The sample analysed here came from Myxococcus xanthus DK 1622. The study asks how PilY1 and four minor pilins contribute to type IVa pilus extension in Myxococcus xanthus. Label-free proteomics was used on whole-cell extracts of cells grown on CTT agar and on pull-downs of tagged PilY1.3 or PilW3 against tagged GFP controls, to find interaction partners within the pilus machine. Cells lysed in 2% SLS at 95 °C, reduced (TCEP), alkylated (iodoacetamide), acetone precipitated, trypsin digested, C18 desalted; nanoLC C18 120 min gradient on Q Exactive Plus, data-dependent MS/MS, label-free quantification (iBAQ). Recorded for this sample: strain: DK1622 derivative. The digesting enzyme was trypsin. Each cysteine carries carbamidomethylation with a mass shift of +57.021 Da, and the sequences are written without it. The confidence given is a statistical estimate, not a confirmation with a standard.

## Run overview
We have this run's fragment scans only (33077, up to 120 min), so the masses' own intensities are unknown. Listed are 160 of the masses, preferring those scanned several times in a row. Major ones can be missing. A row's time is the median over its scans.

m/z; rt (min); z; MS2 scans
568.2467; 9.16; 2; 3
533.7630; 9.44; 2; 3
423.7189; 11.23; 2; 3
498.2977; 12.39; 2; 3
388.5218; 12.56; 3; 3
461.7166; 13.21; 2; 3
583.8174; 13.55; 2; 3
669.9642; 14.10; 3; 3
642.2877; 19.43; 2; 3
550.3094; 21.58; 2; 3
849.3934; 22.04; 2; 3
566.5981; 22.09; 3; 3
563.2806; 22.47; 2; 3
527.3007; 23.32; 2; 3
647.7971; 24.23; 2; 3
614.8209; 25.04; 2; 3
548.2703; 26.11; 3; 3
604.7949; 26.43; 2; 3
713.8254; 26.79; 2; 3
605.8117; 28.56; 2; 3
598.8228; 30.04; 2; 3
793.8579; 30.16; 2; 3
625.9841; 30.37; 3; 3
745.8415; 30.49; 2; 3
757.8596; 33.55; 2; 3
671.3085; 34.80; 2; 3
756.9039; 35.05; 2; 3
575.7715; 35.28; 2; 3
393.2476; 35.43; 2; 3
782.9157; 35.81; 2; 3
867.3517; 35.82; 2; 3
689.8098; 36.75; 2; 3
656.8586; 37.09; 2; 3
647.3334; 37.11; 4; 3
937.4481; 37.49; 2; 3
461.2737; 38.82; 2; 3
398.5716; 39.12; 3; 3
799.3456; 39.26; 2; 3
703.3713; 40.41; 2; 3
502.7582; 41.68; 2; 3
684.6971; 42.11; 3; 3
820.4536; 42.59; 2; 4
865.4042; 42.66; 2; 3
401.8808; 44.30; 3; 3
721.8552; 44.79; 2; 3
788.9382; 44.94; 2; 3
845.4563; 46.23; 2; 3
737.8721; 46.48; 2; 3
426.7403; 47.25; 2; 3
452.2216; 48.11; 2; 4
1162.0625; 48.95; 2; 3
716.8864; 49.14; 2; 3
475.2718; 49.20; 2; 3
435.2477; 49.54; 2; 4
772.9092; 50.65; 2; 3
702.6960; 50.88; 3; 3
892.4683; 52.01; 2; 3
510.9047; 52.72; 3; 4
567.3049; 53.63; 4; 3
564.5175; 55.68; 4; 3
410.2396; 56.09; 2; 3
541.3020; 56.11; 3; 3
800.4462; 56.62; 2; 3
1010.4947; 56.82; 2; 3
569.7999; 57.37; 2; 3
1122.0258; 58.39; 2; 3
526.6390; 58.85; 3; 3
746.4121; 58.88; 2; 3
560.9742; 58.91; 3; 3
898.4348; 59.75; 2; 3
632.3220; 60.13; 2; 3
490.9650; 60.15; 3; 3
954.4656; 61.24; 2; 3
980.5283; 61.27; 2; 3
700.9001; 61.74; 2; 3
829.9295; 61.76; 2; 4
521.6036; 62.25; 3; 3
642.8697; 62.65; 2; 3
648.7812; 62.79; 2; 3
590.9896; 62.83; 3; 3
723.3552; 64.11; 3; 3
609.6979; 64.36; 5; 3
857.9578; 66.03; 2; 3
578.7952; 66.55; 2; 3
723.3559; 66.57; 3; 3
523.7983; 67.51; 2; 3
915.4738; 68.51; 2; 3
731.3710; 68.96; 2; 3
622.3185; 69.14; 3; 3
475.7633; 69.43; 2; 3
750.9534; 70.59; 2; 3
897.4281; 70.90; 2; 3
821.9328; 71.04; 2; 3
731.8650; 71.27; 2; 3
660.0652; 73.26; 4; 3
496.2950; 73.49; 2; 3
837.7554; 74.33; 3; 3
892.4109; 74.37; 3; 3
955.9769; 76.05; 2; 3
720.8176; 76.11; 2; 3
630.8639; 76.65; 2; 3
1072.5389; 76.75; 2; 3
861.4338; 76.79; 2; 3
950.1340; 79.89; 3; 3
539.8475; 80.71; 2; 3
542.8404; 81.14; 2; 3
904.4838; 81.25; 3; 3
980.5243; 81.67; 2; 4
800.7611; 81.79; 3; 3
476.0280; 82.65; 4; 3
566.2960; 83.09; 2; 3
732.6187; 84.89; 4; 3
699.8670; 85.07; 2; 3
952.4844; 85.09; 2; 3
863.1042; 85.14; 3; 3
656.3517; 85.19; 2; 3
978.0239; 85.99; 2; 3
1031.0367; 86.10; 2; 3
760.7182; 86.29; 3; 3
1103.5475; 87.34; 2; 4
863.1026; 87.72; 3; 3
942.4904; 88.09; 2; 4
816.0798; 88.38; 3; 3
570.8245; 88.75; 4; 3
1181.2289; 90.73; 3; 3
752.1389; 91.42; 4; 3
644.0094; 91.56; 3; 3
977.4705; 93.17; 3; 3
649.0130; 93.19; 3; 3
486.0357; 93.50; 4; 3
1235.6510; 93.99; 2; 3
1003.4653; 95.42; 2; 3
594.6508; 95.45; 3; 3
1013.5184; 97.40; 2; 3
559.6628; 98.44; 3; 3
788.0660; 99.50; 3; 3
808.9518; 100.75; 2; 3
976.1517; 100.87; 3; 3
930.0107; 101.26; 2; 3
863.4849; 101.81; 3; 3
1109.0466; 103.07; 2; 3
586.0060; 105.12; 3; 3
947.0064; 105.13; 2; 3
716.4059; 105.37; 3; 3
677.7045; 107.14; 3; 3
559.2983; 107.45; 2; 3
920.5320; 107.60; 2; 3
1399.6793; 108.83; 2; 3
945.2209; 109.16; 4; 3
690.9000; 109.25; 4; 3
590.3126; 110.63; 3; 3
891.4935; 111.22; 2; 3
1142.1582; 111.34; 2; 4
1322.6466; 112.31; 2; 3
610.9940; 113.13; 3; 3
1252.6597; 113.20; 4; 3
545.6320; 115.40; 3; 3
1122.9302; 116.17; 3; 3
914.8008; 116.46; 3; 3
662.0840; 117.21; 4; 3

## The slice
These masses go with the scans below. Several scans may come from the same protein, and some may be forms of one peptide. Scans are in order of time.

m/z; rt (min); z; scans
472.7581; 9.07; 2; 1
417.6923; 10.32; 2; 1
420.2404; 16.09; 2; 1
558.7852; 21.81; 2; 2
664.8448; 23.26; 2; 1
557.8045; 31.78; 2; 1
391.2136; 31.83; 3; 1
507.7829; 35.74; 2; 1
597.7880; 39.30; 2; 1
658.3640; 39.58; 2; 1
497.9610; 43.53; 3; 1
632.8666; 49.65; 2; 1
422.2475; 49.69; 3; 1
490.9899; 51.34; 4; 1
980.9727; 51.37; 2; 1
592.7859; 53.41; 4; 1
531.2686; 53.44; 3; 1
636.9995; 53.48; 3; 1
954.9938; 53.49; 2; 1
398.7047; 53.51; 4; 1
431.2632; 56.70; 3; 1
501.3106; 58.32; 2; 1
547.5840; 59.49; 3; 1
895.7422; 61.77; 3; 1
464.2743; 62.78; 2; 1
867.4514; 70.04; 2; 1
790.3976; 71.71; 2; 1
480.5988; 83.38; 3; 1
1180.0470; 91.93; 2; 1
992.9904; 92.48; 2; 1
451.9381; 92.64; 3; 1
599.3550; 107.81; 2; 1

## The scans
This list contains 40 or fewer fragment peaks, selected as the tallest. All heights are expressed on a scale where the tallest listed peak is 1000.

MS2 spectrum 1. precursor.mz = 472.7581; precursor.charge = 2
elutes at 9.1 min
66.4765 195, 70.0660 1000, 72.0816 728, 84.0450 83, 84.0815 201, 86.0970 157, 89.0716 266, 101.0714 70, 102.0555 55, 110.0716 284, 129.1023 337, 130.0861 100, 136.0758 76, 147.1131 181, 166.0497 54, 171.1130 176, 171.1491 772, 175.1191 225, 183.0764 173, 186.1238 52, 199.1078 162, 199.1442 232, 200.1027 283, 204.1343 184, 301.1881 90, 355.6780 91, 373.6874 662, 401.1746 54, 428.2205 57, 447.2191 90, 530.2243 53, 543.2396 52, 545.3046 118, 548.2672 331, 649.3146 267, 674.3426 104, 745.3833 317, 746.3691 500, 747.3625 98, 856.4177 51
Ion assignments: 147.1131 (y(1)); 204.1343 (y(2)); 447.2191 (y(5)); 548.2672 (y(6)); 649.3146 (y(7)); 746.3691 (y(8)); 373.6874 (y(8)(2+)); 199.1442 (b(2)); 129.1023 (y(1)-H2O); 130.0861 (y(1)-NH3); 186.1238 (y(2)-H2O); 171.1491 (a(2)); 171.1130 (int PT-CO); 199.1078 (int PT); 543.2396 (int PTTGGE); 70.0660 (Imm-P); 72.0816 (Imm-V); 84.0450 (Imm-E-H2O); 84.0815 (Imm-K-NH3); 102.0555 (Imm-E)
Putative peptide: VVPTTGGEGK
How sure: 99%
Alternative assignments: n/a

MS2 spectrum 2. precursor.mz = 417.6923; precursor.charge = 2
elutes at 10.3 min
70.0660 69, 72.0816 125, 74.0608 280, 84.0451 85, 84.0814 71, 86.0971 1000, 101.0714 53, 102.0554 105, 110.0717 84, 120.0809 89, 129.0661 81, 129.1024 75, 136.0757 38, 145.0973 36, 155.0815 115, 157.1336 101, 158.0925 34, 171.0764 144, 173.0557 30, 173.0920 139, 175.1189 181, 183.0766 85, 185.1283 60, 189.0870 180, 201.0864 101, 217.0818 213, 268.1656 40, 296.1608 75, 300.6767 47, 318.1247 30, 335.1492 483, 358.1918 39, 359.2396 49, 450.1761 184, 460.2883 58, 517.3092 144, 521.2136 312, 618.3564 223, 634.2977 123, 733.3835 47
Ion assignments: 175.1189 (y(1)); 335.1492 (y(2)); 450.1761 (y(3)); 521.2136 (y(4)); 634.2977 (y(5)); 201.0864 (b(2)); 158.0925 (y(1)-NH3); 318.1247 (y(2)-NH3); 183.0766 (b(2)-H2O); 296.1608 (b(3)-H2O); 102.0554 (a(1)); 173.0920 (a(2)); 157.1336 (int AL-CO); 185.1283 (int AL); 84.0451 (Imm-E-H2O); 86.0971 (Imm-L/I)
Putative peptide: EALADCR
How sure: 99%
Alternative assignments: n/a

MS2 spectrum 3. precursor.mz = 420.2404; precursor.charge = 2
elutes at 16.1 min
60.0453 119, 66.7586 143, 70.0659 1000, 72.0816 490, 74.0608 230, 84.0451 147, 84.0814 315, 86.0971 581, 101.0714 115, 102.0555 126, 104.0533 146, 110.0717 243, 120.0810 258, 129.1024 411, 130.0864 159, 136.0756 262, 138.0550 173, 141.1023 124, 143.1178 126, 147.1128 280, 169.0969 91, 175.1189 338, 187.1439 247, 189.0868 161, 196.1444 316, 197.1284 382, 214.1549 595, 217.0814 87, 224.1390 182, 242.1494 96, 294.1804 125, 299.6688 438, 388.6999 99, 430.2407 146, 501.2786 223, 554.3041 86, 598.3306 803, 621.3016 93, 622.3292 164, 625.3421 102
Ion assignments: 175.1189 (y(1)); 430.2407 (y(4)); 501.2786 (y(5)); 598.3306 (y(6)); 299.6688 (y(6)(2+)); 242.1494 (b(2)); 224.1390 (b(2)-H2O); 101.0714 (a(1)); 214.1549 (a(2)); 141.1023 (int PA-CO); 169.0969 (int PA); 70.0659 (Imm-P); 74.0608 (Imm-T); 84.0451 (Imm-Q-NH3); 86.0971 (Imm-L/I)
Putative peptide: QLPAGTPR
How sure: 98%
Alternative assignments: n/a

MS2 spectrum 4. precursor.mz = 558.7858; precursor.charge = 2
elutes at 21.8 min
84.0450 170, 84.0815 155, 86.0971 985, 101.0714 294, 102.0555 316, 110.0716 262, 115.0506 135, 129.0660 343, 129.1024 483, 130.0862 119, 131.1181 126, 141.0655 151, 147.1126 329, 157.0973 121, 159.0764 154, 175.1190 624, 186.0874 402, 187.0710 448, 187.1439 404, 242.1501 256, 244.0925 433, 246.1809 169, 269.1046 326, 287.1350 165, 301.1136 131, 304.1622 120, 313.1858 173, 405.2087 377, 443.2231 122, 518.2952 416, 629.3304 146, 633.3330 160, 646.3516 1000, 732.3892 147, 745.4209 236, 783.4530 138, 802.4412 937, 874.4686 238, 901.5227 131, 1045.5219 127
Ion assignments: 175.1190 (y(1)); 304.1622 (y(2)); 405.2087 (y(3)); 518.2952 (y(4)); 646.3516 (y(5)); 745.4209 (y(6)); 802.4412 (y(7)); 1045.5219 (y(10)); 129.0660 (b(2)); 186.0874 (b(3)); 287.1350 (y(2)-NH3); 629.3304 (y(5)-NH3); 101.0714 (a(2)); 115.0506 (int GG); 129.1024 (int GV-CO); 157.0973 (int GV); 159.0764 (int GE-CO); 187.0710 (int GE); 242.1501 (int QL); 244.0925 (int GGE); 301.1136 (int GGEG); 84.0450 (Imm-E-H2O); 86.0971 (Imm-L/I); 102.0555 (Imm-E)
Putative peptide: AGGEGVQLTER
How sure: 99%
Alternative assignments: n/a

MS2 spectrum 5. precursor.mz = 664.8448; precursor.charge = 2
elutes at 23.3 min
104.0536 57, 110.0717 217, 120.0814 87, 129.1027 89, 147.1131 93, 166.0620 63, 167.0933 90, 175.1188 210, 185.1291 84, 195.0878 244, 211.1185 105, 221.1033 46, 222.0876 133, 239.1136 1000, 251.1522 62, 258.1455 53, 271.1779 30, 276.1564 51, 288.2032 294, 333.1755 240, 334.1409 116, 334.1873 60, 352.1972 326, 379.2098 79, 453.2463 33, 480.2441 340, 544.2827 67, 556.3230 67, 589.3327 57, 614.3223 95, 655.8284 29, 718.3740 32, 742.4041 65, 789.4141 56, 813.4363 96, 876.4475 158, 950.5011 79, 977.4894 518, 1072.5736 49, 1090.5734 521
Ion assignments: 175.1188 (y(1)); 288.2032 (y(2)); 589.3327 (y(5)); 718.3740 (y(6)); 789.4141 (y(7)); 876.4475 (y(8)); 977.4894 (y(9)); 1090.5734 (y(10)); 614.3223 (y(11)(2+)); 239.1136 (b(2)); 352.1972 (b(3)); 453.2463 (b(4)); 271.1779 (y(2)-NH3); 480.2441 (y(9)-H2O(2+)); 1072.5736 (y(10)-H2O); 221.1033 (b(2)-H2O); 334.1873 (b(3)-H2O); 211.1185 (a(2)); 251.1522 (int HL); 110.0717 (Imm-H)
Putative peptide: THLTSAEATELR
How sure: 99%
Alternative assignments: n/a

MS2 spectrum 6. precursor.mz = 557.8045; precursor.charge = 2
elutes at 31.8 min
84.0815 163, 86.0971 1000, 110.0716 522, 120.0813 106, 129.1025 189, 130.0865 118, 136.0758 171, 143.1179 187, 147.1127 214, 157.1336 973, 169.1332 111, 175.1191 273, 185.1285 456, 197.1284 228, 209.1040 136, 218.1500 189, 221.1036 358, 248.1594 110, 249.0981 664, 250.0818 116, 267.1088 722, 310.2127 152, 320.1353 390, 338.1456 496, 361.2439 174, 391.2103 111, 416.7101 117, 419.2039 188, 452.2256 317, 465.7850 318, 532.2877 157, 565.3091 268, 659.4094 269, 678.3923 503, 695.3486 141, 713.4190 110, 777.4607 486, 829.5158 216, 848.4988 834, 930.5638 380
Ion assignments: 175.1191 (y(1)); 452.2256 (y(4)); 565.3091 (y(5)); 678.3923 (y(6)); 777.4607 (y(7)); 848.4988 (y(8)); 267.1088 (b(2)); 338.1456 (b(3)); 249.0981 (b(2)-H2O); 320.1353 (b(3)-H2O); 419.2039 (b(4)-H2O); 532.2877 (b(5)-H2O); 209.1040 (int HA); 86.0971 (Imm-L/I); 110.0716 (Imm-H); 136.0758 (Imm-Y)
Putative peptide: EHAVLIGYGR
How sure: 99%
Alternative assignments: n/a

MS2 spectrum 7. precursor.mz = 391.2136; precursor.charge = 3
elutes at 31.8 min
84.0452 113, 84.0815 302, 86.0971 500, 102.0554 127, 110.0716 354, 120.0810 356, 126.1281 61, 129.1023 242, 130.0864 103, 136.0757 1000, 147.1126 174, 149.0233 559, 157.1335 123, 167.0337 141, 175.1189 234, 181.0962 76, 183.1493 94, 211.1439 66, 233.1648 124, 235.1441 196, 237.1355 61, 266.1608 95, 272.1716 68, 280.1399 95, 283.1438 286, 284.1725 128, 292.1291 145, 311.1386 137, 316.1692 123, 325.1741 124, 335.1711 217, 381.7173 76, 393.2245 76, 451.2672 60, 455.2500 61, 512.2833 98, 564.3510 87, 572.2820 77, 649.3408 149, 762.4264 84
Ion assignments: 147.1126 (y(1)); 284.1725 (y(2)); 512.2833 (y(4)); 649.3408 (y(5)); 325.1741 (y(5)(2+)); 762.4264 (y(6)); 381.7173 (y(6)(2+)); 455.2500 (y(7)(2+)); 129.1023 (y(1)-H2O); 130.0864 (y(1)-NH3); 266.1608 (y(2)-H2O); 316.1692 (y(5)-H2O(2+)); 235.1441 (a(2)); 237.1355 (int HV); 283.1438 (int YF-CO); 311.1386 (int YF); 84.0452 (Imm-E-H2O); 84.0815 (Imm-K-NH3); 86.0971 (Imm-L/I); 102.0554 (Imm-E); 110.0716 (Imm-H); 120.0810 (Imm-F); 136.0757 (Imm-Y)
Putative peptide: VYFLHVEHK
How sure: 99%
Alternative assignments: n/a

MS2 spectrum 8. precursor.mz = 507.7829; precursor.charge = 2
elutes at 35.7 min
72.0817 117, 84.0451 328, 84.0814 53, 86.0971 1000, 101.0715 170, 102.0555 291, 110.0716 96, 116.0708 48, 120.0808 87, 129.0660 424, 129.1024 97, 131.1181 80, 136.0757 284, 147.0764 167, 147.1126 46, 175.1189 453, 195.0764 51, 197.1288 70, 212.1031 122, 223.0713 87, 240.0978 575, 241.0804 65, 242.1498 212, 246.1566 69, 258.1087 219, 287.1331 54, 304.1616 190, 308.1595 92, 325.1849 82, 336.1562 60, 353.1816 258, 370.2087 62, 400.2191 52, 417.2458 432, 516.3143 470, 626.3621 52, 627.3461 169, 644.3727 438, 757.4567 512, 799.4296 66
Ion assignments: 175.1189 (y(1)); 304.1616 (y(2)); 417.2458 (y(3)); 516.3143 (y(4)); 644.3727 (y(5)); 757.4567 (y(6)); 258.1087 (b(2)); 287.1331 (y(2)-NH3); 400.2191 (y(3)-NH3); 626.3621 (y(5)-H2O); 627.3461 (y(5)-NH3); 240.0978 (b(2)-H2O); 241.0804 (b(2)-NH3); 353.1816 (b(3)-H2O); 102.0555 (a(1)); 242.1498 (int QL); 370.2087 (int QLQ); 72.0817 (Imm-V); 84.0451 (Imm-E-H2O); 86.0971 (Imm-L/I); 101.0715 (Imm-Q)
Putative peptide: EQLQVLER
How sure: 99%
Alternative assignments: n/a

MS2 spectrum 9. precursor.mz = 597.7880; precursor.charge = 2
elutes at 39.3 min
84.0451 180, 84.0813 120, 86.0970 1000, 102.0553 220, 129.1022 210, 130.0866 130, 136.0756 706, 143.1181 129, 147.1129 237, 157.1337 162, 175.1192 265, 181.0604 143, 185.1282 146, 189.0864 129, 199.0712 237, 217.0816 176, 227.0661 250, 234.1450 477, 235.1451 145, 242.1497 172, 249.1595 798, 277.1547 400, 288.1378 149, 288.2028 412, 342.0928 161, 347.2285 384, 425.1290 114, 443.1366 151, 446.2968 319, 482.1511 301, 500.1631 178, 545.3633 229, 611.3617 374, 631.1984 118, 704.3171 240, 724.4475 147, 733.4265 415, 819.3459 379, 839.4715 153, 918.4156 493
Ion assignments: 175.1192 (y(1)); 288.2028 (y(2)); 704.3171 (y(6)); 819.3459 (y(7)); 918.4156 (y(8)); 277.1547 (b(2)); 249.1595 (a(2)); 86.0970 (Imm-L/I); 136.0756 (Imm-Y)
Putative peptide: IYVDADDDLR
How sure: 99%
Alternative assignments: n/a

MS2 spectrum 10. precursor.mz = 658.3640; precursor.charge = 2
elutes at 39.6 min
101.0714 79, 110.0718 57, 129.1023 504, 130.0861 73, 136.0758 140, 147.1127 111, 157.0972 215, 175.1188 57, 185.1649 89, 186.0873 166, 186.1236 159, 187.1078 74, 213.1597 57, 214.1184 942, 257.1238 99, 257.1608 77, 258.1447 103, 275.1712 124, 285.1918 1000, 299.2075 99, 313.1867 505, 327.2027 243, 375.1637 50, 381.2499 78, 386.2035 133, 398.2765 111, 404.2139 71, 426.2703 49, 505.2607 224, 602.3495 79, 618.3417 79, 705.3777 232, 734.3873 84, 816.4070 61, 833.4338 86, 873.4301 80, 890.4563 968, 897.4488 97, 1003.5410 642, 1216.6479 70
Ion assignments: 147.1127 (y(1)); 275.1712 (y(2)); 404.2139 (y(3)); 505.2607 (y(4)); 618.3417 (y(5)); 705.3777 (y(6)); 833.4338 (y(7)); 890.4563 (y(8)); 1003.5410 (y(9)); 1216.6479 (y(12)); 157.0972 (b(2)); 214.1184 (b(3)); 313.1867 (b(4)); 426.2703 (b(5)); 130.0861 (y(1)-NH3); 257.1608 (y(2)-H2O); 258.1447 (y(2)-NH3); 386.2035 (y(3)-H2O); 816.4070 (y(7)-NH3); 873.4301 (y(8)-NH3); 129.1023 (a(2)); 186.1236 (a(3)); 285.1918 (a(4)); 398.2765 (a(5)); 185.1649 (int VI-CO); 186.0873 (int GQ); 213.1597 (int VI); 327.2027 (int GGVI); 101.0714 (Imm-Q)
Putative peptide: VGGVIGQSLTEQK
How sure: 99%
Alternative assignments: n/a

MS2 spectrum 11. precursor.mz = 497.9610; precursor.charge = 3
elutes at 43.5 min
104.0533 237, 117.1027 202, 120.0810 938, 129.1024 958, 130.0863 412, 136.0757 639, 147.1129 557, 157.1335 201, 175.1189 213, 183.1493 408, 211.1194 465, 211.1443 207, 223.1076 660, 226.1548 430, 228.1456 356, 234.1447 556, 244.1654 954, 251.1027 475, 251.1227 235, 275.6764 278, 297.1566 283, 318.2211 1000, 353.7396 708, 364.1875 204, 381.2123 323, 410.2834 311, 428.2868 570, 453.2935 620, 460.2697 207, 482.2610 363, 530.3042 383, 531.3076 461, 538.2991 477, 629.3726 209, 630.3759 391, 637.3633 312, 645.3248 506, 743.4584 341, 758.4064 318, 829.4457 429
Ion assignments: 147.1129 (y(1)); 234.1447 (y(2)); 381.2123 (y(3)); 482.2610 (y(4)); 645.3248 (y(5)); 758.4064 (y(6)); 829.4457 (y(7)); 228.1456 (b(2)); 453.2935 (b(4)); 275.6764 (b(5)(2+)); 129.1024 (y(1)-H2O); 130.0863 (y(1)-NH3); 364.1875 (y(3)-NH3); 211.1194 (b(2)-NH3); 120.0810 (Imm-F); 136.0757 (Imm-Y)
Putative peptide: ARPKPLALYTFSK
How sure: 99%
Alternative assignments: n/a

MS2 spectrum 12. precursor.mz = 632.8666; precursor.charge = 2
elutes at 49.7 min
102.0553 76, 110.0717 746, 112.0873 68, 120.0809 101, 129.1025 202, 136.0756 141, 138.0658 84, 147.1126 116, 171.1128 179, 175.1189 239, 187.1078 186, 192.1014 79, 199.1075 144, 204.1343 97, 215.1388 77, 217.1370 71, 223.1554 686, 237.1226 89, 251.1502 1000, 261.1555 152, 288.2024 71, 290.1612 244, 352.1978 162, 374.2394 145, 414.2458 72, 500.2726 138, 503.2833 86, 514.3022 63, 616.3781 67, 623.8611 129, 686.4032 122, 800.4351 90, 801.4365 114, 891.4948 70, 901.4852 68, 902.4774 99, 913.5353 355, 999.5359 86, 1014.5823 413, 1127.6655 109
Ion assignments: 147.1126 (y(1)); 204.1343 (y(2)); 261.1555 (y(3)); 374.2394 (y(4)); 503.2833 (y(5)); 913.5353 (y(9)); 1014.5823 (y(10)); 1127.6655 (y(11)); 251.1502 (b(2)); 352.1978 (b(3)); 891.4948 (b(8)); 129.1025 (y(1)-H2O); 187.1078 (y(2)-NH3); 223.1554 (a(2)); 623.8611 (prec-H2O(2+)); 171.1128 (int LG); 199.1075 (int TP); 215.1388 (int LT); 102.0553 (Imm-E); 110.0717 (Imm-H)
Putative peptide: HLTPTVLELGGK
How sure: 99%
Alternative assignments: n/a

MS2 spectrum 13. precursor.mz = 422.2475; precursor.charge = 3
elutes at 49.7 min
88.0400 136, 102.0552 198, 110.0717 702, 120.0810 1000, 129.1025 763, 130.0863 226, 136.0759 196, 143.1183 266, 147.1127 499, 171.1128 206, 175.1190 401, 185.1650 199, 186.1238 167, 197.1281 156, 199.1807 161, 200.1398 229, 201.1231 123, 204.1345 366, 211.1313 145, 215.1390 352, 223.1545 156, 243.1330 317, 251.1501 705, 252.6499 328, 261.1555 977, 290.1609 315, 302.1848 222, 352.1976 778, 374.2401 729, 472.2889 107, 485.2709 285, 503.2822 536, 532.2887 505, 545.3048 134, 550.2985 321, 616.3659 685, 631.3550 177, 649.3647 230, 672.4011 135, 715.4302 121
The same neutral mass as scan 12, in a different charge state and at about the same time. Shared peaks include scan 12's b(2), b(3), y(1), y(2), y(3), y(4) and y(5).
Ion assignments: 147.1127 (y(1)); 204.1345 (y(2)); 261.1555 (y(3)); 374.2401 (y(4)); 503.2822 (y(5)); 616.3659 (y(6)); 715.4302 (y(7)); 251.1501 (b(2)); 352.1976 (b(3)); 550.2985 (b(5)); 649.3647 (b(6)); 129.1025 (y(1)-H2O); 130.0863 (y(1)-NH3); 186.1238 (y(2)-H2O); 485.2709 (y(5)-H2O); 532.2887 (b(5)-H2O); 631.3550 (b(6)-H2O); 223.1545 (a(2)); 143.1183 (int LG-CO); 171.1128 (int LG); 197.1281 (int LT-H2O); 201.1231 (int TV); 215.1390 (int LT); 243.1330 (int LE); 102.0552 (Imm-E); 110.0717 (Imm-H)
Putative peptide: HLTPTVLELGGK
How sure: 99%
Alternative assignments: n/a

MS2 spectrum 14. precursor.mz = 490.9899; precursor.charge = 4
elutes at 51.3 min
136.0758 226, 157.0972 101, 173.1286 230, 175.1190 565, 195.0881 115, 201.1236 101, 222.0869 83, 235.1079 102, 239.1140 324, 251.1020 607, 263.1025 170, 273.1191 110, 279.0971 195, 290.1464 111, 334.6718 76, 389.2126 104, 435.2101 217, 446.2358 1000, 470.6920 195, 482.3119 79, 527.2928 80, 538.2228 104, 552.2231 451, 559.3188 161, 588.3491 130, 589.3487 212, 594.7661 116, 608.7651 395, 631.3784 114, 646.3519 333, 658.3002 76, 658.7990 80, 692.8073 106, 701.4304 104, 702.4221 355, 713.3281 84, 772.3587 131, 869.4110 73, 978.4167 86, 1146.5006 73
Ion assignments: 175.1190 (y(1)); 290.1464 (y(2)); 389.2126 (y(3)); 446.2358 (y(4)); 559.3188 (y(5)); 646.3519 (y(6)); 239.1140 (b(2)); 470.6920 (b(8)(2+)); 552.2231 (b(9)(2+)); 608.7651 (b(10)(2+)); 658.3002 (b(11)(2+)); 273.1191 (y(2)-NH3); 692.8073 (b(12)-H2O(2+)); 157.0972 (int GV); 173.1286 (int SL-CO); 195.0881 (int HG); 201.1236 (int SL); 251.1020 (int DY-CO); 279.0971 (int DY); 136.0758 (Imm-Y); 658.7990 (b(11)(2+) iso1)
Putative peptide: THGDEERDYLVSLGVDR
How sure: 99%
Alternative assignments: n/a

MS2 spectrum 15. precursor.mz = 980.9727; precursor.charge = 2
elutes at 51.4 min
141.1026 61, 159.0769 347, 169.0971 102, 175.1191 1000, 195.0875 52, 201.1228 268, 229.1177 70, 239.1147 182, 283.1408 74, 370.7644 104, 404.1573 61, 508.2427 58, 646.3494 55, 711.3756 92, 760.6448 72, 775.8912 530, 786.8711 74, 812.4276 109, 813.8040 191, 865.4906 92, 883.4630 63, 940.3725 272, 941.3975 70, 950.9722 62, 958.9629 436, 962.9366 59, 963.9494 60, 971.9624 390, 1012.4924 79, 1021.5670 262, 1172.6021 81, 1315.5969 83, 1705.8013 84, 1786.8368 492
The same neutral mass as scan 14, in a different charge state and at about the same time. Recurring here: scan 14's b(2), y(1) and y(6).
Ion assignments: 175.1191 (y(1)); 646.3494 (y(6)); 1021.5670 (y(9)); 711.3756 (y(12)(2+)); 775.8912 (y(13)(2+)); 239.1147 (b(2)); 940.3725 (b(8)); 1315.5969 (b(11)); 786.8711 (b(14)(2+)); 1786.8368 (b(16)); 1705.8013 (y(15)-NH3); 971.9624 (prec-H2O(2+)); 195.0875 (int HG); 201.1228 (int SL)
Putative peptide: THGDEERDYLVSLGVDR
How sure: 90%
Alternative assignments: n/a

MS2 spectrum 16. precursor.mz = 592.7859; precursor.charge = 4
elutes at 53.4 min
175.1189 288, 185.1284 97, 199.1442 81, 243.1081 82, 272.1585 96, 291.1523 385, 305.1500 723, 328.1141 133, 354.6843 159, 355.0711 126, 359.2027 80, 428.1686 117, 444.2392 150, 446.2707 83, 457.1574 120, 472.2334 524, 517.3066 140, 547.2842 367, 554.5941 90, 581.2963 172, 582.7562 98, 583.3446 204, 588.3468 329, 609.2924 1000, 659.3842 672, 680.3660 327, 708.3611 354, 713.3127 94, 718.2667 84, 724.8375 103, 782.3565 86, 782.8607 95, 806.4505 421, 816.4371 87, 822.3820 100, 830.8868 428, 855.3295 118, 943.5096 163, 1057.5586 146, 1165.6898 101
Ion assignments: 175.1189 (y(1)); 446.2707 (y(4)); 517.3066 (y(5)); 588.3468 (y(6)); 659.3842 (y(7)); 806.4505 (y(8)); 943.5096 (y(9)); 1057.5586 (y(10)); 782.3565 (y(14)(2+)); 830.8868 (y(15)(2+)); 472.2334 (b(4)); 609.2924 (b(5)); 305.1500 (b(5)(2+)); 708.3611 (b(6)); 354.6843 (b(6)(2+)); 582.7562 (b(10)(2+)); 713.3127 (b(12)(2+)); 822.3820 (y(15)-NH3(2+)); 444.2392 (a(4)); 581.2963 (a(5)); 680.3660 (a(6)); 272.1585 (int ATV); 328.1141 (int PDD); 457.1574 (int PDDE); 718.2667 (int PDDEFN); 782.8607 (y(14)(2+) iso1)
Putative peptide: RPSMHVPDDEFNHFAAATVAR
How sure: 99%
Alternative assignments: n/a

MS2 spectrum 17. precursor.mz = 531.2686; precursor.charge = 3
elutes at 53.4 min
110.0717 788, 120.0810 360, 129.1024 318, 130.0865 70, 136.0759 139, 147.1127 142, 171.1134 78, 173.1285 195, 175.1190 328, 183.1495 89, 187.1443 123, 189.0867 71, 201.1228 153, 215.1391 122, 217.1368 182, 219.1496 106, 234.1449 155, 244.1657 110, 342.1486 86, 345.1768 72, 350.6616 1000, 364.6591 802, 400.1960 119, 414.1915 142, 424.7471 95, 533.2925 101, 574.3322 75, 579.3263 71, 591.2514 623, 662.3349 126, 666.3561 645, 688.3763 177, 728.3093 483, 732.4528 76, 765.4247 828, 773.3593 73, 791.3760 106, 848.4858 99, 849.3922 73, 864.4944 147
Ion assignments: 175.1190 (y(1)); 579.3263 (y(4)); 666.3561 (y(5)); 765.4247 (y(6)); 864.4944 (y(7)); 591.2514 (b(5)); 728.3093 (b(6)); 364.6591 (b(6)(2+)); 414.1915 (b(7)(2+)); 110.0717 (Imm-H); 120.0810 (Imm-F); 136.0759 (Imm-Y)
Putative peptide: GRDFDHVVSQYLR
How sure: 99%
Alternative assignments: n/a

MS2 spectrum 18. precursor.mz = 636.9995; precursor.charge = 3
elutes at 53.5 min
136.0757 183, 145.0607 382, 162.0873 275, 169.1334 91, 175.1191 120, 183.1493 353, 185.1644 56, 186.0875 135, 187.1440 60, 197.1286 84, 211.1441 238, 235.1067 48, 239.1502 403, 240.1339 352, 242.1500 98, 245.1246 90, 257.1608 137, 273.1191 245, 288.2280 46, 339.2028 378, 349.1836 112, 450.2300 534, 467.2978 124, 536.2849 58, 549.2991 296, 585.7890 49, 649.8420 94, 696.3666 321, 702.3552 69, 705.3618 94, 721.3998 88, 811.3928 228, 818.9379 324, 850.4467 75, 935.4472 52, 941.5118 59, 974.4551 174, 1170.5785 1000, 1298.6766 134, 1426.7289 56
Ion assignments: 175.1191 (y(1)); 349.1836 (y(3)); 450.2300 (y(4)); 549.2991 (y(5)); 696.3666 (y(6)); 811.3928 (y(7)); 974.4551 (y(8)); 1170.5785 (y(10)); 585.7890 (y(10)(2+)); 1298.6766 (y(11)); 649.8420 (y(11)(2+)); 1426.7289 (y(12)); 818.9379 (y(14)(2+)); 145.0607 (b(2)); 273.1191 (b(3)); 705.3618 (y(12)-NH3(2+)); 721.3998 (b(7)-H2O); 245.1246 (a(3)); 169.1334 (int PV-CO); 183.1493 (int PI-CO); 186.0875 (int GQ); 197.1286 (int PV); 211.1441 (int PI); 242.1500 (int IQ); 257.1608 (int QK); 339.2028 (int QPI); 467.2978 (int PIQK); 136.0757 (Imm-Y)
Putative peptide: SGQPIQKPVYDFVTSSR
How sure: 99%
Alternative assignments: n/a

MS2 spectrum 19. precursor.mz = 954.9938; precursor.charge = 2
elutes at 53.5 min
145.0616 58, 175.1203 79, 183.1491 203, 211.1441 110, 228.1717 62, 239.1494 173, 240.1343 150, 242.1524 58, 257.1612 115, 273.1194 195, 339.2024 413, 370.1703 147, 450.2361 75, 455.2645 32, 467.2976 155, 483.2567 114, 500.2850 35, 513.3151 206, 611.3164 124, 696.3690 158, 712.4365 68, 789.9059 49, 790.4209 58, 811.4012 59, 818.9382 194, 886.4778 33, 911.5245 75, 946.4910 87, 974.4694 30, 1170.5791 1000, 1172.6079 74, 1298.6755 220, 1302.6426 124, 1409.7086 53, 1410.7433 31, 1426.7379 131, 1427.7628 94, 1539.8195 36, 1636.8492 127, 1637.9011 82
The same neutral mass as scan 18, in a different charge state and at about the same time. The peaks in common include that scan's y(4), y(6), y(7), y(8), y(10), y(11), y(12) and y(14)(2+).
Ion assignments: 175.1203 (y(1)); 450.2361 (y(4)); 696.3690 (y(6)); 811.4012 (y(7)); 974.4694 (y(8)); 1170.5791 (y(10)); 1298.6755 (y(11)); 1426.7379 (y(12)); 1539.8195 (y(13)); 818.9382 (y(14)(2+)); 145.0616 (b(2)); 273.1194 (b(3)); 370.1703 (b(4)); 483.2567 (b(5)); 611.3164 (b(6)); 1409.7086 (y(12)-NH3); 455.2645 (a(5)); 946.4910 (prec-NH3(2+)); 183.1491 (int PI-CO); 211.1441 (int PI); 242.1524 (int IQ); 257.1612 (int QK); 339.2024 (int QPI); 467.2976 (int PIQK)
Putative peptide: SGQPIQKPVYDFVTSSR
How sure: 99%
Alternative assignments: n/a

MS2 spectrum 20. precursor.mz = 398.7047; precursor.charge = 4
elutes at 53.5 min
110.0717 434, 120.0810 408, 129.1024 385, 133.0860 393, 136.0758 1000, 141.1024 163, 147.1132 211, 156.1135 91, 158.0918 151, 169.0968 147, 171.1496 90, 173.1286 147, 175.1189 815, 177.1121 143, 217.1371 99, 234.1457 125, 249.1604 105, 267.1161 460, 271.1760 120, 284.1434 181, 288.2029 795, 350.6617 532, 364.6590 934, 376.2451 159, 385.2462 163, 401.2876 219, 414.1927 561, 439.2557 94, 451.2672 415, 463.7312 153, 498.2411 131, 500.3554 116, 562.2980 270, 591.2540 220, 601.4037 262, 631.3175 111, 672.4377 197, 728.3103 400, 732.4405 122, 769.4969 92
The same neutral mass as scan 17, at another charge and at about the same time. Recurring here: scan 17's b(5), b(6), b(6)(2+), b(7)(2+) and y(1).
Ion assignments: 175.1189 (y(1)); 288.2029 (y(2)); 451.2672 (y(3)); 591.2540 (b(5)); 728.3103 (b(6)); 364.6590 (b(6)(2+)); 414.1927 (b(7)(2+)); 463.7312 (b(8)(2+)); 158.0918 (y(1)-NH3); 271.1760 (y(2)-NH3); 562.2980 (y(4)-NH3); 498.2411 (b(9)-H2O(2+)); 110.0717 (Imm-H); 120.0810 (Imm-F); 136.0758 (Imm-Y)
Putative peptide: GRDFDHVVSQYLR
How sure: 99%
Alternative assignments: n/a

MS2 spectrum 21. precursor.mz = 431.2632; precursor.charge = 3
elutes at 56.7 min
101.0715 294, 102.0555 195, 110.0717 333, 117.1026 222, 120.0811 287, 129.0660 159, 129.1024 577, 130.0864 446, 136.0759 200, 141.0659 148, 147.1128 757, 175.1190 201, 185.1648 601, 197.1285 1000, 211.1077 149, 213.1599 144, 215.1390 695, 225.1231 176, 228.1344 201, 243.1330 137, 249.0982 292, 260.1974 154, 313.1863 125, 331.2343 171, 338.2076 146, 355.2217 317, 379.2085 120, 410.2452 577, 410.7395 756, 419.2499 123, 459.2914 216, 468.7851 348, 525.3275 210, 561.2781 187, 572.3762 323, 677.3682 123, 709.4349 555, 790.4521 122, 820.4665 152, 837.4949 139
Ion assignments: 147.1128 (y(1)); 260.1974 (y(2)); 331.2343 (y(3)); 459.2914 (y(4)); 572.3762 (y(5)); 709.4349 (y(6)); 355.2217 (y(6)(2+)); 837.4949 (y(7)); 419.2499 (y(7)(2+)); 468.7851 (y(8)(2+)); 525.3275 (y(9)(2+)); 243.1330 (b(2)); 129.1024 (y(1)-H2O); 130.0864 (y(1)-NH3); 820.4665 (y(7)-NH3); 410.7395 (y(7)-NH3(2+)); 225.1231 (b(2)-H2O); 338.2076 (b(3)-H2O); 102.0555 (a(1)); 215.1390 (a(2)); 185.1648 (int LV-CO); 213.1599 (int LV); 228.1344 (int VQ); 313.1863 (int LQA); 379.2085 (int QHL); 101.0715 (Imm-Q); 110.0717 (Imm-H)
Putative peptide: ELLVQHLQALK
How sure: 99%
Alternative assignments: n/a

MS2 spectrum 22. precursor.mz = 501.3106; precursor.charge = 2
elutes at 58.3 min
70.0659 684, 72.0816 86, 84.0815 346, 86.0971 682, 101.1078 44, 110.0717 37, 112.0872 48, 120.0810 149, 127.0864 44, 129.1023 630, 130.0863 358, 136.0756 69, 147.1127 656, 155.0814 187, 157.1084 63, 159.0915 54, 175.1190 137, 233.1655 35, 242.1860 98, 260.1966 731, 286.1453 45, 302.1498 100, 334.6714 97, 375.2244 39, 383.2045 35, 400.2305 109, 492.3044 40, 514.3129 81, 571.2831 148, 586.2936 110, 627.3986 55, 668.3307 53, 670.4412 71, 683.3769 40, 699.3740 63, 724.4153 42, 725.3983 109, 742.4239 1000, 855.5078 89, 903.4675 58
Ion assignments: 147.1127 (y(1)); 260.1966 (y(2)); 375.2244 (y(3)); 514.3129 (b(4)); 627.3986 (b(5)); 742.4239 (b(6)); 855.5078 (b(7)); 129.1023 (y(1)-H2O); 130.0863 (y(1)-NH3); 242.1860 (y(2)-H2O); 724.4153 (b(6)-H2O); 725.3983 (b(6)-NH3); 492.3044 (prec-H2O(2+)); 70.0659 (Imm-P); 84.0815 (Imm-K-NH3); 86.0971 (Imm-L/I); 101.1078 (Imm-K); 112.0872 (Imm-R-NH3); 120.0810 (Imm-F)
Putative peptide: RPFLLDLK
How sure: 99%
Alternative assignments: n/a

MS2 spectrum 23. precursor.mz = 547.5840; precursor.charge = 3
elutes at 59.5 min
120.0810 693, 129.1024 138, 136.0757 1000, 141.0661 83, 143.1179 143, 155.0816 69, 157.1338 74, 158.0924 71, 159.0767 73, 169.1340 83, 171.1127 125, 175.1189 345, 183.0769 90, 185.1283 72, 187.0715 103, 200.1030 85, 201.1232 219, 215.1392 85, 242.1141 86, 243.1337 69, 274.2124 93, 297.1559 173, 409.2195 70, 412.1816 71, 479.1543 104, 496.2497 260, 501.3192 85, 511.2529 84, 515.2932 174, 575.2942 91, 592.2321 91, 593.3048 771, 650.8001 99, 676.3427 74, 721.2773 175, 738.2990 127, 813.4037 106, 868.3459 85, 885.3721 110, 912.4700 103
Ion assignments: 175.1189 (y(1)); 409.2195 (y(3)); 496.2497 (y(4)); 593.3048 (y(5)); 297.1559 (y(5)(2+)); 738.2990 (b(6)); 885.3721 (b(7)); 158.0924 (y(1)-NH3); 575.2942 (y(5)-H2O); 479.1543 (b(4)-NH3); 592.2321 (b(5)-NH3); 721.2773 (b(6)-NH3); 868.3459 (b(7)-NH3); 215.1392 (int LE-CO); 243.1337 (int LE); 120.0810 (Imm-F); 136.0757 (Imm-Y)
Putative peptide: QDDHLEFYPSFSR
How sure: 99%
Alternative assignments: n/a

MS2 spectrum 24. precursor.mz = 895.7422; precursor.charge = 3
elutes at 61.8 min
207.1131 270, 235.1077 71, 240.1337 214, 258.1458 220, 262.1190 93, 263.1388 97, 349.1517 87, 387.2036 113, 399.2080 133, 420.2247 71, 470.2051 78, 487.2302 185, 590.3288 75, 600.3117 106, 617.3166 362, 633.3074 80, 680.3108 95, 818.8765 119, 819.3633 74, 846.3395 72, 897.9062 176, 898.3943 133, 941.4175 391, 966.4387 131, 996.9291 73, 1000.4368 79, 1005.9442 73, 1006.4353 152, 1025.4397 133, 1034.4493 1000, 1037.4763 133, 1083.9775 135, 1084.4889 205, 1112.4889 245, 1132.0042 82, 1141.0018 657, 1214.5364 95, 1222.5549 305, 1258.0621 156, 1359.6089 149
Ion assignments: 399.2080 (y(3)); 617.3166 (y(5)); 966.4387 (y(8)); 1037.4763 (y(9)); 1222.5549 (y(11)); 1359.6089 (y(12)); 680.3108 (y(12)(2+)); 818.8765 (y(15)(2+)); 897.9062 (y(17)(2+)); 941.4175 (y(18)(2+)); 1005.9442 (y(19)(2+)); 1034.4493 (y(20)(2+)); 1083.9775 (y(21)(2+)); 1112.4889 (y(22)(2+)); 1141.0018 (y(23)(2+)); 1214.5364 (y(24)(2+)); 1258.0621 (y(25)(2+)); 258.1458 (b(3)); 996.9291 (y(19)-H2O(2+)); 1025.4397 (y(20)-H2O(2+)); 1132.0042 (y(23)-H2O(2+)); 240.1337 (b(3)-H2O); 387.2036 (b(4)-H2O); 600.3117 (b(7)-H2O); 207.1131 (int SF-CO); 235.1077 (int SF); 262.1190 (int FGG); 349.1517 (int SFGG); 1084.4889 (y(21)(2+) iso1)
Putative peptide: GLSFGGVGESGTGGYHGQASFDAFSHR
How sure: 99%
Alternative assignments: n/a

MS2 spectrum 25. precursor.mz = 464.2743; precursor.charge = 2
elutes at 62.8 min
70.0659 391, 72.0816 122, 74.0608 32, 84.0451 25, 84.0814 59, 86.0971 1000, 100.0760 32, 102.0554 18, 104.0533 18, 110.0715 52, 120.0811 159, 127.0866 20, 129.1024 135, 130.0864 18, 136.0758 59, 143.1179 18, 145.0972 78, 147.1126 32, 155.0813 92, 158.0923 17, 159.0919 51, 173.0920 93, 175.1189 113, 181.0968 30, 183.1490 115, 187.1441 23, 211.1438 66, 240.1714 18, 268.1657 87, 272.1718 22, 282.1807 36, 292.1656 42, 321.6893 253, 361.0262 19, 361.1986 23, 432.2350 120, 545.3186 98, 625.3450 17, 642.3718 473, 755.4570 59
Ion assignments: 175.1189 (y(1)); 361.1986 (y(2)); 432.2350 (y(3)); 545.3186 (y(4)); 642.3718 (y(5)); 321.6893 (y(5)(2+)); 755.4570 (y(6)); 173.0920 (b(2)); 158.0923 (y(1)-NH3); 625.3450 (y(5)-NH3); 155.0813 (b(2)-H2O); 268.1657 (b(3)-H2O); 145.0972 (a(2)); 183.1490 (int LP-CO); 211.1438 (int LP); 282.1807 (int PLA); 70.0659 (Imm-P); 74.0608 (Imm-T); 86.0971 (Imm-L/I); 159.0919 (Imm-W)
Putative peptide: ATLPLAWR
How sure: 99%
Alternative assignments: n/a

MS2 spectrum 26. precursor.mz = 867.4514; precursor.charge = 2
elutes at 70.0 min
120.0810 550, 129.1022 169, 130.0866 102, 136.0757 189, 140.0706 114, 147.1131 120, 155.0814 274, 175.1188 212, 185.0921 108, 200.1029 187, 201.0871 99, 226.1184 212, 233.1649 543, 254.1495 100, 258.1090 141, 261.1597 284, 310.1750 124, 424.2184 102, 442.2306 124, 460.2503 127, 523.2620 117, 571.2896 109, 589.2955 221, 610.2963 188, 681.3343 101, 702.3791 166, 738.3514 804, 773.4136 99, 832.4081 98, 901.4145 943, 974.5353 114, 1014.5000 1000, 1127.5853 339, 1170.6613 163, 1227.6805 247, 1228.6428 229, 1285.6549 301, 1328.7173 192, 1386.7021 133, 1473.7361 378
Ion assignments: 175.1188 (y(1)); 523.2620 (y(5)); 610.2963 (y(6)); 681.3343 (y(7)); 738.3514 (y(8)); 901.4145 (y(9)); 1014.5000 (y(10)); 1127.5853 (y(11)); 1228.6428 (y(12)); 1285.6549 (y(13)); 1386.7021 (y(14)); 1473.7361 (y(15)); 261.1597 (b(2)); 589.2955 (b(6)-H2O); 702.3791 (b(7)-H2O); 233.1649 (a(2)); 120.0810 (Imm-F); 136.0757 (Imm-Y)
Putative peptide: IFSTGTILYGASGAGYR
How sure: 90%
Alternative assignments: n/a

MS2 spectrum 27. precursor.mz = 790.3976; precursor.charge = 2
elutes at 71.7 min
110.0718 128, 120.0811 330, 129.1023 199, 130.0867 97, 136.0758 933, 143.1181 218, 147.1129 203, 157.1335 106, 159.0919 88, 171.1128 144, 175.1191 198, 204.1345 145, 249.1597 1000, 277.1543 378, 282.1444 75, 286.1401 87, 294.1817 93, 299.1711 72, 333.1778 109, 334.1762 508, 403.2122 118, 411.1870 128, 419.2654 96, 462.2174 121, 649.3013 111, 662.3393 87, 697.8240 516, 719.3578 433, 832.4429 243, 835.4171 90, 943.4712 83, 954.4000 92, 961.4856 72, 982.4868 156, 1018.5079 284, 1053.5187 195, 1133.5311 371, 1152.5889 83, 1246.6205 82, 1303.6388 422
Ion assignments: 147.1129 (y(1)); 204.1345 (y(2)); 333.1778 (y(3)); 462.2174 (y(4)); 662.3393 (y(6)); 719.3578 (y(7)); 832.4429 (y(8)); 961.4856 (y(9)); 1018.5079 (y(10)); 1133.5311 (y(11)); 1246.6205 (y(12)); 1303.6388 (y(13)); 277.1543 (b(2)); 334.1762 (b(3)); 129.1023 (y(1)-H2O); 130.0867 (y(1)-NH3); 943.4712 (y(9)-H2O); 249.1597 (a(2)); 143.1181 (int LG-CO); 171.1128 (int LG); 286.1401 (int GLD); 136.0758 (Imm-Y)
Putative peptide: YLGLDGEIGSLEEGK
How sure: 99%
Alternative assignments: n/a

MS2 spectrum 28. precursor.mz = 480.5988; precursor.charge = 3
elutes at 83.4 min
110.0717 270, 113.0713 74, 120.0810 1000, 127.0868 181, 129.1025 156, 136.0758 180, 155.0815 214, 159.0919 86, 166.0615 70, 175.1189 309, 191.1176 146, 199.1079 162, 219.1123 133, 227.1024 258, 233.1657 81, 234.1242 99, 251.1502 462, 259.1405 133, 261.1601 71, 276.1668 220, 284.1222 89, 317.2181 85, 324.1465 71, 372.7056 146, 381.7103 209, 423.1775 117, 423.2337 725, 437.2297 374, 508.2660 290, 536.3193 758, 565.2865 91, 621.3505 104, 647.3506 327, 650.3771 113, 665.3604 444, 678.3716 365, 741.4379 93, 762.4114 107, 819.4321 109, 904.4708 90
Ion assignments: 175.1189 (y(1)); 276.1668 (y(2)); 423.2337 (y(3)); 536.3193 (y(4)); 665.3604 (y(5)); 762.4114 (y(6)); 381.7103 (y(6)(2+)); 819.4321 (y(7)); 251.1502 (b(2)); 437.2297 (b(3)); 508.2660 (b(4)); 621.3505 (b(5)); 678.3716 (b(6)); 904.4708 (b(8)); 259.1405 (y(2)-NH3); 647.3506 (y(5)-H2O); 372.7056 (y(6)-H2O(2+)); 650.3771 (a(6)); 127.0868 (int GP-CO); 155.0815 (int GP); 199.1079 (int PE-CO); 227.1024 (int PE); 233.1657 (int LF-CO); 261.1601 (int LF); 284.1222 (int GPE); 324.1465 (int HW); 110.0717 (Imm-H); 120.0810 (Imm-F); 159.0919 (Imm-W)
Putative peptide: LHWALGPELFTR
How sure: 99%
Alternative assignments: n/a

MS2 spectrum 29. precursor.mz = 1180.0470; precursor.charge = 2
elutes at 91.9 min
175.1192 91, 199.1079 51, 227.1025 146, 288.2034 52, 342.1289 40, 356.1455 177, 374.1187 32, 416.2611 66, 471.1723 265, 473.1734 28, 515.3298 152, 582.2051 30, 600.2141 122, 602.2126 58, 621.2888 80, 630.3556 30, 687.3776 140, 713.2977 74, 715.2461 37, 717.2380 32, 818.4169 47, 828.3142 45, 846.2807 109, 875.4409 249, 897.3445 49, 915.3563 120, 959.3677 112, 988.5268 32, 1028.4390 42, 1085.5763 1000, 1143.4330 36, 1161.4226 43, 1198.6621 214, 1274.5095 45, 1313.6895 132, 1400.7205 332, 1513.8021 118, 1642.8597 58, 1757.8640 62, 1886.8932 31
Ion assignments: 175.1192 (y(1)); 288.2034 (y(2)); 416.2611 (y(3)); 515.3298 (y(4)); 630.3556 (y(5)); 687.3776 (y(6)); 818.4169 (y(7)); 875.4409 (y(8)); 988.5268 (y(9)); 1085.5763 (y(10)); 1198.6621 (y(11)); 1313.6895 (y(12)); 1400.7205 (y(13)); 1513.8021 (y(14)); 1642.8597 (y(15)); 1757.8640 (y(16)); 473.1734 (b(4)); 602.2126 (b(5)); 717.2380 (b(6)); 846.2807 (b(7)); 959.3677 (b(8)); 1161.4226 (b(10)); 1274.5095 (b(11)); 199.1079 (int PE-CO); 227.1025 (int PE); 342.1289 (int DPE); 356.1455 (int PEE); 374.1187 (int EED); 471.1723 (int DPEE); 600.2141 (int PEEDE); 713.2977 (int PEEDEL)
Putative peptide: MDPEEDELSDLPIGMGDVQLR
How sure: 99%
Alternative assignments: n/a

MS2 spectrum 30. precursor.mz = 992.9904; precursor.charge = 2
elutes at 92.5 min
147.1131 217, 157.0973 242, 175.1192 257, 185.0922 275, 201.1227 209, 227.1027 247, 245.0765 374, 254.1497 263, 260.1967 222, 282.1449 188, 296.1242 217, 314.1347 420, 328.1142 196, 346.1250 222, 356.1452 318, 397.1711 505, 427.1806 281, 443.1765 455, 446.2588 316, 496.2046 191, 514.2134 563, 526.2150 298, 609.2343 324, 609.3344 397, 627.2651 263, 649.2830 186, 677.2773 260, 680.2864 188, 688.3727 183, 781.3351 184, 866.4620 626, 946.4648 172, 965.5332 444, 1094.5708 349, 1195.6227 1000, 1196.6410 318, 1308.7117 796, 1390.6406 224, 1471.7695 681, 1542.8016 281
Ion assignments: 147.1131 (y(1)); 260.1967 (y(2)); 446.2588 (y(4)); 866.4620 (y(8)); 965.5332 (y(9)); 1094.5708 (y(10)); 1195.6227 (y(11)); 1308.7117 (y(12)); 1471.7695 (y(13)); 1542.8016 (y(14)); 185.0922 (b(2)); 314.1347 (b(3)); 443.1765 (b(4)); 514.2134 (b(5)); 677.2773 (b(6)); 296.1242 (b(3)-H2O); 496.2046 (b(5)-H2O); 157.0973 (a(2)); 649.2830 (a(6)); 201.1227 (int SI); 227.1027 (int PE); 356.1452 (int PEE); 427.1806 (int PEEA)
Putative peptide: SPEEAYLTEVGSIYGELK
How sure: 99%
Alternative assignments: n/a

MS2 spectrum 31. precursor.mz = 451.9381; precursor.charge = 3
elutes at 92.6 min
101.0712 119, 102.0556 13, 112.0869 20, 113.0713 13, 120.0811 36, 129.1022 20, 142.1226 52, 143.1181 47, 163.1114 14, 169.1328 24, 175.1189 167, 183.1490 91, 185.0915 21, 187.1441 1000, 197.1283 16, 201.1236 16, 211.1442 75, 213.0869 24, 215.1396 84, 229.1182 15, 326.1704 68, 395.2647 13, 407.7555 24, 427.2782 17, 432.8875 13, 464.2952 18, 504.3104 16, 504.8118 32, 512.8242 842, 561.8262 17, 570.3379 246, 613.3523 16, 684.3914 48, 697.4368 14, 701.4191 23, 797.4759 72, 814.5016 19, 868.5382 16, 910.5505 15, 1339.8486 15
Ion assignments: 175.1189 (y(1)); 701.4191 (y(5)); 814.5016 (y(6)); 407.7555 (y(6)(2+)); 464.2952 (y(7)(2+)); 512.8242 (y(8)(2+)); 570.3379 (y(9)(2+)); 215.1396 (b(2)); 427.2782 (y(3)-NH3); 613.3523 (y(4)-NH3); 684.3914 (y(5)-NH3); 797.4759 (y(6)-NH3); 504.3104 (y(8)-NH3(2+)); 561.8262 (y(9)-NH3(2+)); 197.1283 (b(2)-H2O); 187.1441 (a(2)); 183.1490 (int PL-CO); 185.0915 (int DP-CO); 201.1236 (int ID-CO); 211.1442 (int PL); 213.0869 (int DP); 229.1182 (int ID); 326.1704 (int IDP); 395.2647 (int PLLA); 112.0869 (Imm-R-NH3)
Putative peptide: TIDPLLAWLRR
How sure: 99%
Alternative assignments: n/a

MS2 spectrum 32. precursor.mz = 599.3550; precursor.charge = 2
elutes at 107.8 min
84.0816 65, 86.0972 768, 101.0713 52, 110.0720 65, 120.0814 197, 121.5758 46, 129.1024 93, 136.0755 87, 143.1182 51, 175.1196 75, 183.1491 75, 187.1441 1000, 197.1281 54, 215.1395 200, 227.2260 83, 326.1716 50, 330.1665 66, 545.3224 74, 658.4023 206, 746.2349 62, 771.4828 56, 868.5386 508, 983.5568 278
Relative to scan 31, this peptide measures about 156.10 Da lighter. Recurring here: scan 31's b(2) and y(1). Shifted by that mass: that scan's y(5) to 545.3224 (y(4) here), y(6) to 658.4023 (y(5) here).
Ion assignments: 175.1196 (y(1)); 545.3224 (y(4)); 658.4023 (y(5)); 771.4828 (y(6)); 868.5386 (y(7)); 983.5568 (y(8)); 215.1395 (b(2)); 330.1665 (b(3)); 197.1281 (b(2)-H2O); 187.1441 (a(2)); 326.1716 (int IDP); 86.0972 (Imm-L/I)
Putative peptide: TIDPLLAWLR
How sure: 99%
Alternative assignments: n/a

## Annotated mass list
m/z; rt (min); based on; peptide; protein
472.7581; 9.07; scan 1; VVPTTGGEGK; WD40-like repeat/amidohydrolase domain protein (Q1DG65)
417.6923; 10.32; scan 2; EALADCR; udk
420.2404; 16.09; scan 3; QLPAGTPR; WD40-like repeat/amidohydrolase domain protein (Q1DG65)
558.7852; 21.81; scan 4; AGGEGVQLTER; WD40-like repeat/amidohydrolase domain protein (Q1DG65)
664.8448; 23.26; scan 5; THLTSAEATELR; WD40-like repeat/amidohydrolase domain protein (Q1DG65)
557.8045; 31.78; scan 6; EHAVLIGYGR; Potassium efflux system family protein (Q1DA42)
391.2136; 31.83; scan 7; VYFLHVEHK; WD40-like repeat/amidohydrolase domain protein (Q1DG65)
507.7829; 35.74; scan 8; EQLQVLER; Aldehyde dehydrogenase (Q1CWX3)
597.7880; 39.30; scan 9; IYVDADDDLR; udk
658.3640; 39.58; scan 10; VGGVIGQSLTEQK; Potassium efflux system family protein (Q1DA42)
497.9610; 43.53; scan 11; ARPKPLALYTFSK; Aldehyde dehydrogenase (Q1CWX3)
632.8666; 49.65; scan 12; HLTPTVLELGGK; Aldehyde dehydrogenase (Q1CWX3)
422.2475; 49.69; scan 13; HLTPTVLELGGK; Aldehyde dehydrogenase (Q1CWX3)
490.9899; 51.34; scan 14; THGDEERDYLVSLGVDR; Potassium efflux system family protein (Q1DA42)
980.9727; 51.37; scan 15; THGDEERDYLVSLGVDR; Potassium efflux system family protein (Q1DA42)
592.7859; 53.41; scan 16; RPSMHVPDDEFNHFAAATVAR; WD40-like repeat/amidohydrolase domain protein (Q1DG65)
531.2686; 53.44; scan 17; GRDFDHVVSQYLR; udk
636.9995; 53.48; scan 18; SGQPIQKPVYDFVTSSR; udk
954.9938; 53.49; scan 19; SGQPIQKPVYDFVTSSR; udk
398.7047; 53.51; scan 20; GRDFDHVVSQYLR; udk
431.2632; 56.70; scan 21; ELLVQHLQALK; udk
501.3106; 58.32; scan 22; RPFLLDLK; Aldehyde dehydrogenase (Q1CWX3)
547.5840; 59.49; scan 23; QDDHLEFYPSFSR; WD40-like repeat/amidohydrolase domain protein (Q1DG65)
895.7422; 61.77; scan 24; GLSFGGVGESGTGGYHGQASFDAFSHR; Aldehyde dehydrogenase (Q1CWX3)
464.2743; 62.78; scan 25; ATLPLAWR; Aldehyde dehydrogenase (Q1CWX3)
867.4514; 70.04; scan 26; IFSTGTILYGASGAGYR; WD40-like repeat/amidohydrolase domain protein (Q1DG65)
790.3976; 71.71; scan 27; YLGLDGEIGSLEEGK; WD40-like repeat/amidohydrolase domain protein (Q1DG65)
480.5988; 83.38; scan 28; LHWALGPELFTR; WD40-like repeat/amidohydrolase domain protein (Q1DG65)
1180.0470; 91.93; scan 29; MDPEEDELSDLPIGMGDVQLR; Potassium efflux system family protein (Q1DA42)
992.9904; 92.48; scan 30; SPEEAYLTEVGSIYGELK; Aldehyde dehydrogenase (Q1CWX3)
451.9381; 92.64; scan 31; TIDPLLAWLRR; Potassium efflux system family protein (Q1DA42)
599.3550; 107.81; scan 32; TIDPLLAWLR; Potassium efflux system family protein (Q1DA42)

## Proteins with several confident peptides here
- Scans 1, 3, 4, 5, 7, 16, 23, 26, 27 and 28: 10 peptides of WD40-like repeat/amidohydrolase domain protein (MXAN_0075, Q1DG65). These scans cover residues 140-150, 356-363, 368-380, 400-409, 480-488, 508-519, 578-589, 745-761, 900-920 and 970-984 of its 1057 residues.
- Scans 2, 9, 17, 18, 19, 20 and 21: 5 peptides of Uridine kinase (udk, Q1D4T9). These scans cover residues 26-32, 67-94, 128-137 and 150-162 of its 211 residues.
- Scans 6, 10, 14, 15, 29, 31 and 32: 6 peptides of Potassium efflux system family protein (MXAN_2260, Q1DA42). These scans cover residues 393-403, 411-454 and 529-545 of its 583 residues.
- Scans 8, 11, 12, 13, 22, 24, 25 and 30: 7 peptides of Aldehyde dehydrogenase (MXAN_6986, Q1CWX3). These scans cover residues 32-39, 41-48, 68-85, 216-227, 370-382, 412-438 and 444-451 of its 468 residues.